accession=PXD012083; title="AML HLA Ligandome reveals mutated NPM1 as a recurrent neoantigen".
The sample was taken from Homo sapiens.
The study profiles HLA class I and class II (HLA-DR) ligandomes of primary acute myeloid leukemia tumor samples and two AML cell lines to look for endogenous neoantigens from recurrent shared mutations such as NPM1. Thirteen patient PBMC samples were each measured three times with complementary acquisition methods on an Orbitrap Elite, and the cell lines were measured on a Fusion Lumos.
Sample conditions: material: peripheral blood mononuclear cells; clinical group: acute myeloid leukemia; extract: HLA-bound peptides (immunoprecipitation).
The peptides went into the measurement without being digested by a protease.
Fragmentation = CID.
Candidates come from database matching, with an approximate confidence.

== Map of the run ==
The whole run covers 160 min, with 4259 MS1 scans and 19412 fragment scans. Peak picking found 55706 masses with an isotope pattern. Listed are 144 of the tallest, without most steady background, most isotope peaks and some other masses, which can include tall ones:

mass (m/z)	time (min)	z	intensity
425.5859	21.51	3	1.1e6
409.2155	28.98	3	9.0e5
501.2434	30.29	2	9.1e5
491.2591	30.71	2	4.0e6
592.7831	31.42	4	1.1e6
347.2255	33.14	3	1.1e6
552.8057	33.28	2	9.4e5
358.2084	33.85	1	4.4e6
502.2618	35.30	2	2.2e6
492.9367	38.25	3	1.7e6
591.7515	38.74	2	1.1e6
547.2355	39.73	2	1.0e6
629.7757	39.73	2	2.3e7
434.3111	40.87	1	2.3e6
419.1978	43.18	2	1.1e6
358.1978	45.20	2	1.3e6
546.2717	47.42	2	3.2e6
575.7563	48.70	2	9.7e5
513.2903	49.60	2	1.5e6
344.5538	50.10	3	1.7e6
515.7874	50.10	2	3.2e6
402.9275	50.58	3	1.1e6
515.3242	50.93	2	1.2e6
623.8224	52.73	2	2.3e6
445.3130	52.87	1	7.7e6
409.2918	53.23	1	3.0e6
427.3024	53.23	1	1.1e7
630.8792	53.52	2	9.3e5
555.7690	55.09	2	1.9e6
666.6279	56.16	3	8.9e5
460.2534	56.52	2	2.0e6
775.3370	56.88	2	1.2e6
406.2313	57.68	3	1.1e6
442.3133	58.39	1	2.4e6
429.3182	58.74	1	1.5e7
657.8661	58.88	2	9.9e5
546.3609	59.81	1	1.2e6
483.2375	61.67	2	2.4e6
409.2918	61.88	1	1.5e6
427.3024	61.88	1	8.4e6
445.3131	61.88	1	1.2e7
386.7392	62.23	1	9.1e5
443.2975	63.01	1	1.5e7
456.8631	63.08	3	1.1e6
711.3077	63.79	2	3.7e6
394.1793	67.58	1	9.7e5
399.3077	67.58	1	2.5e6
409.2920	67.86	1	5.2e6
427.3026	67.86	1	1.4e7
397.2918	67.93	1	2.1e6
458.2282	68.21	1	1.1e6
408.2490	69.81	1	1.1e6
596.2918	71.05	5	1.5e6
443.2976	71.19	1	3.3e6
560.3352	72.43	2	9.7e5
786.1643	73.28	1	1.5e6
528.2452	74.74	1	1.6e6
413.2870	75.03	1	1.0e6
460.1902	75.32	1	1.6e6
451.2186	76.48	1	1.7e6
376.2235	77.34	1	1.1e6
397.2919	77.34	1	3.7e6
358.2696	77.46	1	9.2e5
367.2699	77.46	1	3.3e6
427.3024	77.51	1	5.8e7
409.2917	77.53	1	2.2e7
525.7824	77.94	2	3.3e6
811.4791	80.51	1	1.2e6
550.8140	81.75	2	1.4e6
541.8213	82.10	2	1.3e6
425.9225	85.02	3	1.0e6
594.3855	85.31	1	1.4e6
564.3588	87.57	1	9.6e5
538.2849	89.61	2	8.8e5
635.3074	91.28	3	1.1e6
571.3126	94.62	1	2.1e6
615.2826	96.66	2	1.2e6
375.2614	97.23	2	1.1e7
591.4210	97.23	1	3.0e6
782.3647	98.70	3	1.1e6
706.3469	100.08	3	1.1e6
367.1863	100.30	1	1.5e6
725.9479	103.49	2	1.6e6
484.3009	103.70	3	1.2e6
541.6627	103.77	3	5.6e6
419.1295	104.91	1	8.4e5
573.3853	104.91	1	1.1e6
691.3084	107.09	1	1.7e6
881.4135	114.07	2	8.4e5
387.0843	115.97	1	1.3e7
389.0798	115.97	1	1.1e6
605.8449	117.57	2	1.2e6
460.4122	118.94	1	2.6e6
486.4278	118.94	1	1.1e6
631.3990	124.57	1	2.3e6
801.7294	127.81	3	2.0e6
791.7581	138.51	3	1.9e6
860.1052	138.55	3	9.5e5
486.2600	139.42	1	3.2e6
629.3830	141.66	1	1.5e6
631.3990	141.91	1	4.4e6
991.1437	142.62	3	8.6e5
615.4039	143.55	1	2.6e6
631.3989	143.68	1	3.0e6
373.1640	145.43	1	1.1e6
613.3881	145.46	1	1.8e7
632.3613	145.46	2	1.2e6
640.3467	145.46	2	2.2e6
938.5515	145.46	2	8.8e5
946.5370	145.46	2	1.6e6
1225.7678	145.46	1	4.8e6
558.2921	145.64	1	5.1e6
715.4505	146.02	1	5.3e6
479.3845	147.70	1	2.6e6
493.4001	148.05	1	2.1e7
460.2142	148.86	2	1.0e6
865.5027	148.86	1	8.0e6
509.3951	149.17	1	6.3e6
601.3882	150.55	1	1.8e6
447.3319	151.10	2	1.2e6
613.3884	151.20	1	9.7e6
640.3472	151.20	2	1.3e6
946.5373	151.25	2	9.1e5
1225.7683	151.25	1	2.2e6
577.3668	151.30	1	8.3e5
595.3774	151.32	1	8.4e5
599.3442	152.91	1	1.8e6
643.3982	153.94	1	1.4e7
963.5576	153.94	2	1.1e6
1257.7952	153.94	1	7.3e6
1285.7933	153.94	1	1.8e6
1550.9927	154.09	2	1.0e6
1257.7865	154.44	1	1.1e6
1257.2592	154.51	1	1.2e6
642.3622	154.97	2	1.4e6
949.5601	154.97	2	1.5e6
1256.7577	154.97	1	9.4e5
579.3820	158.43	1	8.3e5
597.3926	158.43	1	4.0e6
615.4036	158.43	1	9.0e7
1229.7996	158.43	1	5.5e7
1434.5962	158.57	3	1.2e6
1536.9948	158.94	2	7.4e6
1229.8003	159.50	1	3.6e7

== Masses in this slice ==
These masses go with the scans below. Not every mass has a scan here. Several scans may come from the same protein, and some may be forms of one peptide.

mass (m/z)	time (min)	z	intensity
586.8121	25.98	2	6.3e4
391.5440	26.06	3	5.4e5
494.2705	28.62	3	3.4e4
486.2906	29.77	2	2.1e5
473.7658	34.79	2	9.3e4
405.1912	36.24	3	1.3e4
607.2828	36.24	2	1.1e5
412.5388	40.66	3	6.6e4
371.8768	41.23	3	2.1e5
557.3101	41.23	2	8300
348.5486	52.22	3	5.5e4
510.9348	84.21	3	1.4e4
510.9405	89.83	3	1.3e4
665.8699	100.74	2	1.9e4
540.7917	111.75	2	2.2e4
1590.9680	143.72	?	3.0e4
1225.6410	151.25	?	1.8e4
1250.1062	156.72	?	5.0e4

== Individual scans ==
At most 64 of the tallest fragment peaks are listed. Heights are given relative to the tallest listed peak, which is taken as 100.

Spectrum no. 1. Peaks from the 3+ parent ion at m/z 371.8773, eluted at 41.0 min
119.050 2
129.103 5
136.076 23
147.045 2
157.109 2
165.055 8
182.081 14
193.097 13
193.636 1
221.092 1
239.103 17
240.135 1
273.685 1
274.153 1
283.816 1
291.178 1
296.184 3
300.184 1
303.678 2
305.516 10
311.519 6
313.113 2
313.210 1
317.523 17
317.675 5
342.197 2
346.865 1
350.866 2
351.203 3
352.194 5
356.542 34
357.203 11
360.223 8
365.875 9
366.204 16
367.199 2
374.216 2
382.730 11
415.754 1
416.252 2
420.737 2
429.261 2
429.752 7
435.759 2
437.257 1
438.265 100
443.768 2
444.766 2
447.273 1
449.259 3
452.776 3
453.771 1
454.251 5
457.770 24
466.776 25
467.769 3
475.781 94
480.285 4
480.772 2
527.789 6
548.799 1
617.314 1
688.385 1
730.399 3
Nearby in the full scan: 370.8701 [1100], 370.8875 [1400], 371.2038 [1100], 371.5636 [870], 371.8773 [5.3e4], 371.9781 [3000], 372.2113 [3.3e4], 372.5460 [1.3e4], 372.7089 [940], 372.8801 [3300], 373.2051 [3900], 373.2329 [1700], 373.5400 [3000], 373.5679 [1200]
Sequence: RRTGYLKGY [0.99]
Source protein: RNA-binding protein 8A (RBM8A, Q9Y5S9)
Fragment assignments: 136.076 = immonium Y | 157.109 = b2++ | 182.081 = y1 | 221.092 = y2-H2O | 239.103 = y2 | 296.184 = b2-NH3 | 313.210 = b2 | 317.675 = b5++ | 365.875 = precursor-H2O+++ | 366.204 = precursor-NH3+++ | 367.199 = y3 | 374.216 = b6++ | 429.261 = b7-H2O++ | 429.752 = b7-NH3++ | 438.265 = b7++ | 454.251 = b4-NH3 | 457.770 = b8-H2O++ | 466.776 = b8++ | 480.285 = y4 | 617.314 = b5-NH3 | 730.399 = b6-NH3

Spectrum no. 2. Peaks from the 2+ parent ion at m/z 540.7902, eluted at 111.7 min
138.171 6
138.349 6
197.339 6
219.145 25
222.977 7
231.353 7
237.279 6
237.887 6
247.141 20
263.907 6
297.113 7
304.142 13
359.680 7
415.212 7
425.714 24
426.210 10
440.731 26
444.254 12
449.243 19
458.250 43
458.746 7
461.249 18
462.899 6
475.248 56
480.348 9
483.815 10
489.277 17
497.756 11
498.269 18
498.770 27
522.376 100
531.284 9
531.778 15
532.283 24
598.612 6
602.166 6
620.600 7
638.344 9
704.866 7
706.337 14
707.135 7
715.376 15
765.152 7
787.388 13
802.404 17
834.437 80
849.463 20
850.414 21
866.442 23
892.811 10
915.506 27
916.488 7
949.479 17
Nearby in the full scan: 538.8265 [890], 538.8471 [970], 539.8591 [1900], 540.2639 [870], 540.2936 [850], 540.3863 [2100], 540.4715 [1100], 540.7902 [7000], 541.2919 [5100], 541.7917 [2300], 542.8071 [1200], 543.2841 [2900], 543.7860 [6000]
Sequence: FVKNPESLF [0.99]
Source protein: Unconventional myosin-If (MYO1F, O00160)
Fragment assignments: 219.145 = a2 | 247.141 = b2 | 449.243 = b8-H2O++ | 458.250 = b8++ | 458.746 = y8-NH3++ | 489.277 = b4 | 531.778 = precursor-H2O++ | 532.283 = precursor-NH3++ | 706.337 = y6 | 715.376 = b6 | 802.404 = b7 | 834.437 = y7 | 915.506 = b8 | 916.488 = y8-NH3

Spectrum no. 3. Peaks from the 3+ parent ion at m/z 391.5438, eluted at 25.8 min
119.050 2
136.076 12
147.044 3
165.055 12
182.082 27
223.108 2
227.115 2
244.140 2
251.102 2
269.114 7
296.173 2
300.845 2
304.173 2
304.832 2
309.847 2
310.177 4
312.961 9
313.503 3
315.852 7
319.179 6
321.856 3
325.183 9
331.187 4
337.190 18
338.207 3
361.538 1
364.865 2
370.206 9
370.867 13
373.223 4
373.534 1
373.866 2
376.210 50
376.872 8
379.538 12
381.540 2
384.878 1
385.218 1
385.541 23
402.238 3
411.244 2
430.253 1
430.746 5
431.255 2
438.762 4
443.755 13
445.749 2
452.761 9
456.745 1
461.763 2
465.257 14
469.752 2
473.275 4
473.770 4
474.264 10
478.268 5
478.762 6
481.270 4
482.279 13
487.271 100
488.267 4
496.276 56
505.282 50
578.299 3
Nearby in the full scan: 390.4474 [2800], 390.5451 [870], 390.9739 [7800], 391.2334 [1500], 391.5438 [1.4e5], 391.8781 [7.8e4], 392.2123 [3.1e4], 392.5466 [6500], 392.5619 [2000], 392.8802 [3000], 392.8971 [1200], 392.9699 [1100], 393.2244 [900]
Sequence: SRFKRQTSY [0.98]
Source protein: Antigen-presenting glycoprotein CD1d (CD1D, P15813)
Fragment assignments: 136.076 = immonium Y | 182.082 = y1 | 227.115 = b2-NH3 | 244.140 = b2 | 251.102 = y2-H2O | 269.114 = y2 | 338.207 = b5++ | 385.541 = precursor-H2O+++ | 402.238 = b6++ | 443.755 = b7-H2O++ | 452.761 = b7++ | 487.271 = b8-H2O++ | 496.276 = b8++

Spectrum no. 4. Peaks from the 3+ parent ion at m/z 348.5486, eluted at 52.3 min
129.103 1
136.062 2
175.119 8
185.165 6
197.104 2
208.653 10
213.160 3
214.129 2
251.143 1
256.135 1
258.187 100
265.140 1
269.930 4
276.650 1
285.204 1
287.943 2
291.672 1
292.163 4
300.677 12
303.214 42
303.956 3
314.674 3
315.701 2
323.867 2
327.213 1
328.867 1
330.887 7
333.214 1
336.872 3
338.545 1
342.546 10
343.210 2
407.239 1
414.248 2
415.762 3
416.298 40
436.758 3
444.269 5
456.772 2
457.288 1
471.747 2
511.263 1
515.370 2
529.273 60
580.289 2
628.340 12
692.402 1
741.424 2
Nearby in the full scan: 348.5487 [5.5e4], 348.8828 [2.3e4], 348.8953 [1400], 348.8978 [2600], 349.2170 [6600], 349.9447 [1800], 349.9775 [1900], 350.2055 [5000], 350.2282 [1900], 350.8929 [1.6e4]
Sequence: GRLSDVLKR [0.99]
Source protein: E3 ubiquitin-protein ligase TRIP12 (TRIP12, Q14669)
Fragment assignments: 175.119 = y1 | 185.165 = int(VL-CO) | 197.104 = b2-NH3 | 208.653 = y3++ | 213.160 = int(VL) | 214.129 = b2 | 256.135 = b5-H2O++ | 258.187 = y4++ | 265.140 = b5++ | 285.204 = y2-H2O | 303.214 = y2 | 314.674 = b6++ | 315.701 = y5++ | 327.213 = b3 | 342.546 = precursor-H2O+++ | 414.248 = b4 | 415.762 = y7++ | 416.298 = y3 | 511.263 = b5-H2O | 515.370 = y4 | 529.273 = b5 | 628.340 = b6 | 741.424 = b7

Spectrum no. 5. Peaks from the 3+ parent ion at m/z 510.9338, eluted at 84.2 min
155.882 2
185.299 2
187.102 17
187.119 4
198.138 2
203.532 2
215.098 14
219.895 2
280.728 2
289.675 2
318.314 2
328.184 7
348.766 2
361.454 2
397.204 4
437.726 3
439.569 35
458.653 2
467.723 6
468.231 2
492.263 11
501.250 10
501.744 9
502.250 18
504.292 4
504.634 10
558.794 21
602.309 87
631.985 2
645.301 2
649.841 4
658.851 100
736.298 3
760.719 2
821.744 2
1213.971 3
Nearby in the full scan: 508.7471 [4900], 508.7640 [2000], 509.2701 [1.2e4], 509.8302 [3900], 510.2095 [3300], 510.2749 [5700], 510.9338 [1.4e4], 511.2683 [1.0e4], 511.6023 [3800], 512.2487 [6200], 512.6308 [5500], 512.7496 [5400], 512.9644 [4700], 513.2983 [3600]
Sequence: DVISIEKTGEHFR [0.99]
Source protein: Small ribosomal subunit protein eS4, Y isoform 1 (RPS4Y1, P22090) (or a close relative)
Fragment assignments: 215.098 = b2 | 328.184 = b3 | 397.204 = b4-H2O | 437.726 = y7++ | 439.569 = y11+++ | 502.250 = y8++ | 558.794 = y9++ | 602.309 = y10++ | 645.301 = y5 | 649.841 = y11-H2O++ | 658.851 = y11++

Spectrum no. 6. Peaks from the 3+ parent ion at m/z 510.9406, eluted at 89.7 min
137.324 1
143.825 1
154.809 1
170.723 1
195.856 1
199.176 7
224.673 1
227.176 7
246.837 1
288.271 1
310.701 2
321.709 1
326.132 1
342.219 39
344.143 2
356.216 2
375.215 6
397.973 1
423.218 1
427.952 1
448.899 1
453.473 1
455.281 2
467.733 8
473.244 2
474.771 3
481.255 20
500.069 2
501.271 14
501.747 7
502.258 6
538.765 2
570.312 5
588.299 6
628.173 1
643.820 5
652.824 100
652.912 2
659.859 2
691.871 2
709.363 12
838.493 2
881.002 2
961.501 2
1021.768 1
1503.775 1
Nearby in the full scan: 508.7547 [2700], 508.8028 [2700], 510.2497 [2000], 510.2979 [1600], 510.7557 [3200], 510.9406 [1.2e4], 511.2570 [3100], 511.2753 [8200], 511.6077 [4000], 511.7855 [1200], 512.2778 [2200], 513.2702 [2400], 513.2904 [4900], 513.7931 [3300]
Sequence: IIEVDPDTKEMLK [0.99]
Source protein: Small ribosomal subunit protein eS17 (RPS17, P08708)
Fragment assignments: 227.176 = b2 | 326.132 = int(EVD-H2O) | 344.143 = int(EVD) | 356.216 = b3 | 375.215 = y6++ | 455.281 = b4 | 473.244 = y12+++ | 481.255 = y8++ | 538.765 = y9++ | 570.312 = b5 | 588.299 = y10++ | 643.820 = y11-H2O++ | 652.824 = y11++ | 709.363 = y12++ | 961.501 = y8

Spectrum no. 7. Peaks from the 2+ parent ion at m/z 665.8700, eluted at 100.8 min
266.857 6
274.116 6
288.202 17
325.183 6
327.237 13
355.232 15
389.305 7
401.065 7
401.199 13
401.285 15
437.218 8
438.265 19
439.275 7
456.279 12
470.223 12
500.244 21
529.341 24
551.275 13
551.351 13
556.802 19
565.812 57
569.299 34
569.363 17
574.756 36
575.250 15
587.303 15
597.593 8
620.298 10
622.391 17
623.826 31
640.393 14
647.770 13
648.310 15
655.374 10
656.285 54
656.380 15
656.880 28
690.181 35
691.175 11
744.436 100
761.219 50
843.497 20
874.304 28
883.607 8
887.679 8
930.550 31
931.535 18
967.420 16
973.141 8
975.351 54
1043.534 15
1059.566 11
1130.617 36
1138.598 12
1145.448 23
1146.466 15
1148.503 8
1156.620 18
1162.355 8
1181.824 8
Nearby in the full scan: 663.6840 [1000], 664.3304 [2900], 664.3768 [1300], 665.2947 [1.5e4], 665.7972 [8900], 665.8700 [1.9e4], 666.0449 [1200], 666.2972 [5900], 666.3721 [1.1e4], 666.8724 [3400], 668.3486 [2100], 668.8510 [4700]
Sequence: TVAESVSQQILR [0.99]
Source protein: Active regulator of SIRT1 (RPS19BP1, Q86WX3)
Fragment assignments: 288.202 = y2 | 355.232 = int(QIL) | 401.199 = b4 | 401.285 = y3 | 470.223 = b5-H2O | 529.341 = y4 | 556.802 = y10-H2O++ | 565.812 = y10++ | 569.299 = b6-H2O | 587.303 = b6 | 744.436 = y6 | 843.497 = y7 | 930.550 = y8 | 1043.534 = b10 | 1059.566 = y9 | 1130.617 = y10 | 1138.598 = b11-H2O | 1156.620 = b11

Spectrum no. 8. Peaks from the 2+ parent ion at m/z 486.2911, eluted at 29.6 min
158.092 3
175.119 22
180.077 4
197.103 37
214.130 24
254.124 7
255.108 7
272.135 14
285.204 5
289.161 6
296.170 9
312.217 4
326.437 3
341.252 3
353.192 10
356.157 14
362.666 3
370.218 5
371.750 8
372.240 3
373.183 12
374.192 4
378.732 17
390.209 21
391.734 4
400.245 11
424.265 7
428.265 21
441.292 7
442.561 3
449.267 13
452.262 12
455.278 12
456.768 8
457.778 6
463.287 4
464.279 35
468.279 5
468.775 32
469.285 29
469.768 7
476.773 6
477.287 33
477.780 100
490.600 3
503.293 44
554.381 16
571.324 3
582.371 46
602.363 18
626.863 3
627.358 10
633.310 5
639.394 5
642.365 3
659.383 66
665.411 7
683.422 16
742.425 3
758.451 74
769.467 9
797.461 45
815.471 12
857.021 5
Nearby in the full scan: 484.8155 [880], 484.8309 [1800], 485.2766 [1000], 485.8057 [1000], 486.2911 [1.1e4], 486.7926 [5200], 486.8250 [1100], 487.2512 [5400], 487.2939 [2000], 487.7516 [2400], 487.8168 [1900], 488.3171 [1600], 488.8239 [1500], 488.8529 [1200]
Sequence: GRVGVITNR [0.99]
Source protein: Small ribosomal subunit protein eS4, Y isoform 1 (RPS4Y1, P22090) (or a close relative)
Fragment assignments: 158.092 = y1-NH3 | 175.119 = y1 | 197.103 = b2-NH3 | 214.130 = b2 | 272.135 = y2-NH3 | 285.204 = a3 | 289.161 = y2 | 296.170 = b3-NH3 | 353.192 = b4-NH3 | 370.218 = b4 | 373.183 = y3-NH3 | 390.209 = y3 | 441.292 = a5 | 449.267 = y8-NH3++ | 452.262 = b5-NH3 | 457.778 = y8++ | 469.285 = b5 | 477.287 = precursor-H2O++ | 477.780 = precursor-NH3++ | 503.293 = y4 | 554.381 = a6 | 582.371 = b6 | 602.363 = y5 | 659.383 = y6 | 665.411 = b7-H2O | 683.422 = b7 | 758.451 = y7 | 769.467 = a8 | 797.461 = b8

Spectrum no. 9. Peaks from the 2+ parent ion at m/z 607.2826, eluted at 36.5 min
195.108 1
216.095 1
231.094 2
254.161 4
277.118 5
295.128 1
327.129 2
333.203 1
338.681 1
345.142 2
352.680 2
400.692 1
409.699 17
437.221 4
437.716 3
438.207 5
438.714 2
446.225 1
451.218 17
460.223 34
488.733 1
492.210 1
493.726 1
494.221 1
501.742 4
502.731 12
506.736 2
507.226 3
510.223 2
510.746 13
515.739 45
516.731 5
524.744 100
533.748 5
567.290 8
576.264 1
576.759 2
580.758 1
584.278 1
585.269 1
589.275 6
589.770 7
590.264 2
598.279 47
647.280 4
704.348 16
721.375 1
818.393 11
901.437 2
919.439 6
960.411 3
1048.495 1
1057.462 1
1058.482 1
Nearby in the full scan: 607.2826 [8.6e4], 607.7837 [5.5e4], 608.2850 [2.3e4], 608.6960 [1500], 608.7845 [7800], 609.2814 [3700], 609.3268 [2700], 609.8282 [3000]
Sequence: RPPSEHNTEF [0.99]
Source protein: Unconventional myosin-If (MYO1F, O00160)
Fragment assignments: 254.161 = b2 | 277.118 = y2-H2O | 295.128 = y2 | 327.129 = int(NTE-H2O) | 333.203 = b3-H2O | 345.142 = int(NTE) | 352.680 = b6++ | 400.692 = b7-H2O++ | 409.699 = b7++ | 451.218 = b8-H2O++ | 460.223 = b8++ | 492.210 = y4-H2O | 510.223 = y4 | 515.739 = b9-H2O++ | 524.744 = b9++ | 567.290 = b5 | 598.279 = precursor-H2O++ | 647.280 = y5 | 704.348 = b6 | 818.393 = b7 | 901.437 = b8-H2O | 919.439 = b8 | 960.411 = y8 | 1057.462 = y9

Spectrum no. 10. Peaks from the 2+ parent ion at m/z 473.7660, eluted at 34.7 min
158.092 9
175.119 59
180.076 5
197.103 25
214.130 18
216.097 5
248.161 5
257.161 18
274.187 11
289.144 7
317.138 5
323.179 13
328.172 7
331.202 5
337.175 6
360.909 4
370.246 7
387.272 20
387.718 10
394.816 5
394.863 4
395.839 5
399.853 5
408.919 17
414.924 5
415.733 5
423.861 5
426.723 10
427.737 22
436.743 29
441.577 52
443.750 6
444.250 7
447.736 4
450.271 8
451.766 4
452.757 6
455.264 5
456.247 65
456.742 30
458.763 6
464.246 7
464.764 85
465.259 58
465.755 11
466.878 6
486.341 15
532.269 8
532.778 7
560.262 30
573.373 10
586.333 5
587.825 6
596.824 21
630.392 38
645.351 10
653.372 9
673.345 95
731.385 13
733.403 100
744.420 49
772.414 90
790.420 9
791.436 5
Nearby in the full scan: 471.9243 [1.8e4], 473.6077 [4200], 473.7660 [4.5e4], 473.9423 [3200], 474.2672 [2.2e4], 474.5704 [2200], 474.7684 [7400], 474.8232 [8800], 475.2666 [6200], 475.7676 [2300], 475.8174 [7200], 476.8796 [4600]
Sequence: GRCGSVLVR [0.99]
Source protein: Small ribosomal subunit protein uS5 (RPS2, P15880)
Fragment assignments: 158.092 = y1-NH3 | 175.119 = y1 | 197.103 = b2-NH3 | 214.130 = b2 | 257.161 = y2-NH3 | 274.187 = y2 | 289.144 = a3 | 317.138 = b3 | 328.172 = b7-H2O++ | 337.175 = b7++ | 370.246 = y3-NH3 | 387.272 = y3 | 436.743 = y8-NH3++ | 464.764 = precursor-H2O++ | 486.341 = y4 | 532.269 = a6 | 560.262 = b6 | 573.373 = y5 | 630.392 = y6 | 645.351 = a7 | 673.345 = b7 | 733.403 = y7 | 744.420 = a8 | 772.414 = b8

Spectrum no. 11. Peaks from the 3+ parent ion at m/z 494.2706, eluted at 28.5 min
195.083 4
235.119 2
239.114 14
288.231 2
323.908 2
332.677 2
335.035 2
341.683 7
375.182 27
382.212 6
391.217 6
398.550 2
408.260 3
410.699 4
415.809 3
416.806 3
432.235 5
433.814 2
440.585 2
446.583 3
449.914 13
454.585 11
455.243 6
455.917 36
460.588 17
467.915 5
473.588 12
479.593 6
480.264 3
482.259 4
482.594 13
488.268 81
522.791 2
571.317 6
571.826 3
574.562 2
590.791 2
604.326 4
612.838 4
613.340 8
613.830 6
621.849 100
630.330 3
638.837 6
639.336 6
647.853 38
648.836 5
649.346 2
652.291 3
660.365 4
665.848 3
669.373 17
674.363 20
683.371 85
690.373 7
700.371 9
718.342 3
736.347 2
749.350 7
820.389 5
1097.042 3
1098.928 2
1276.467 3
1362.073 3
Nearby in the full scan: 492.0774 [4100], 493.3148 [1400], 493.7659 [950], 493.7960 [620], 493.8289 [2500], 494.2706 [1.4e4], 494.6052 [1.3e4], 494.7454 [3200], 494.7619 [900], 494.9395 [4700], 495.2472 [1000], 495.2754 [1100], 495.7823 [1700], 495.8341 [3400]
Sequence: THTRVSVQRTQAP [0.99]
Source protein: Small ribosomal subunit protein uS5 (RPS2, P15880)
Fragment assignments: 239.114 = b2 | 332.677 = b6-H2O++ | 341.683 = b6++ | 382.212 = b7-H2O++ | 391.217 = b7++ | 455.243 = b8++ | 460.588 = y12+++ | 488.268 = precursor-H2O+++ | 571.317 = y10++ | 612.838 = y11-H2O++ | 613.340 = y11-NH3++ | 621.849 = y11++ | 638.837 = b11-H2O++ | 639.336 = b11-NH3++ | 647.853 = b11++ | 674.363 = b12-H2O++ | 683.371 = b12++ | 690.373 = y12++ | 700.371 = y6

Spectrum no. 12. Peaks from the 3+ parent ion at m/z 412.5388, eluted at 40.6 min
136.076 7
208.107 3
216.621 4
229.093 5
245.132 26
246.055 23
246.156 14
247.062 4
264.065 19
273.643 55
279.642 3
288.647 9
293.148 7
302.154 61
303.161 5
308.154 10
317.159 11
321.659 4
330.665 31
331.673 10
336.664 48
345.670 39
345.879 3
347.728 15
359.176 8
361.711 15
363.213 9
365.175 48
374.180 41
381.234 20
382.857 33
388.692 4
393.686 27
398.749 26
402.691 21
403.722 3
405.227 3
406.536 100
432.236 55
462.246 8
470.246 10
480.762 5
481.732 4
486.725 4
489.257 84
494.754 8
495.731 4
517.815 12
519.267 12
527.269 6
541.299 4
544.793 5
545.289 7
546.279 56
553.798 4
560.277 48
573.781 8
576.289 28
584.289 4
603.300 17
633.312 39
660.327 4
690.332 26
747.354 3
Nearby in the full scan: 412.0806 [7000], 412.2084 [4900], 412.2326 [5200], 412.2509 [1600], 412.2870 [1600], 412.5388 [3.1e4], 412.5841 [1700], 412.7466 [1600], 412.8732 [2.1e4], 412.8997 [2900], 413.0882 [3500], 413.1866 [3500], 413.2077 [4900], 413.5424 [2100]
Sequence: no confident match

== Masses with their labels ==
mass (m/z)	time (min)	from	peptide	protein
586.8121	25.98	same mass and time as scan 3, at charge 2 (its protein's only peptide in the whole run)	SRFKRQTSY	CD1D (rests on one peptide)
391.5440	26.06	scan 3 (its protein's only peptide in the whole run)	SRFKRQTSY	CD1D (rests on one peptide)
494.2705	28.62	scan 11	THTRVSVQRTQAP	RPS2
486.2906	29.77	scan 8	GRVGVITNR	RPS4Y1 (or a close relative)
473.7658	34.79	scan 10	GRCGSVLVR	RPS2
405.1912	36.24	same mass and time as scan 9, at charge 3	RPPSEHNTEF	MYO1F
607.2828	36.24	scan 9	RPPSEHNTEF	MYO1F
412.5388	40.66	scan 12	not assigned	-
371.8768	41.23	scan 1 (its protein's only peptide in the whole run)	RRTGYLKGY	RBM8A (rests on one peptide)
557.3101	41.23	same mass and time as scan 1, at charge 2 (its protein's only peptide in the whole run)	RRTGYLKGY	RBM8A (rests on one peptide)
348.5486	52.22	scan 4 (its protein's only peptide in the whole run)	GRLSDVLKR	TRIP12 (rests on one peptide)
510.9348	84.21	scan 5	DVISIEKTGEHFR	RPS4Y1 (or a close relative)
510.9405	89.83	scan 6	IIEVDPDTKEMLK	RPS17
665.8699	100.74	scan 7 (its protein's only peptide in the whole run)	TVAESVSQQILR	RPS19BP1 (rests on one peptide)
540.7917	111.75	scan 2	FVKNPESLF	MYO1F
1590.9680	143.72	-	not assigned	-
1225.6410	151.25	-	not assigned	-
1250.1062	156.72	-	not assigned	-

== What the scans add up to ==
- Scans 2 and 9: 2 peptides of Unconventional myosin-If (MYO1F, O00160). These scans cover residues 675-683 and 998-1007 of its 1098 residues.
- Scans 5 and 8: 2 peptides of Small ribosomal subunit protein eS4, Y isoform 1 (RPS4Y1, P22090). These scans cover residues 88-100 and 190-198 of its 263 residues. Each could also come from a close relative.
- Scans 10 and 11: 2 peptides of Small ribosomal subunit protein uS5 (RPS2, P15880). These scans cover residues 186-194 and 276-288 of its 293 residues.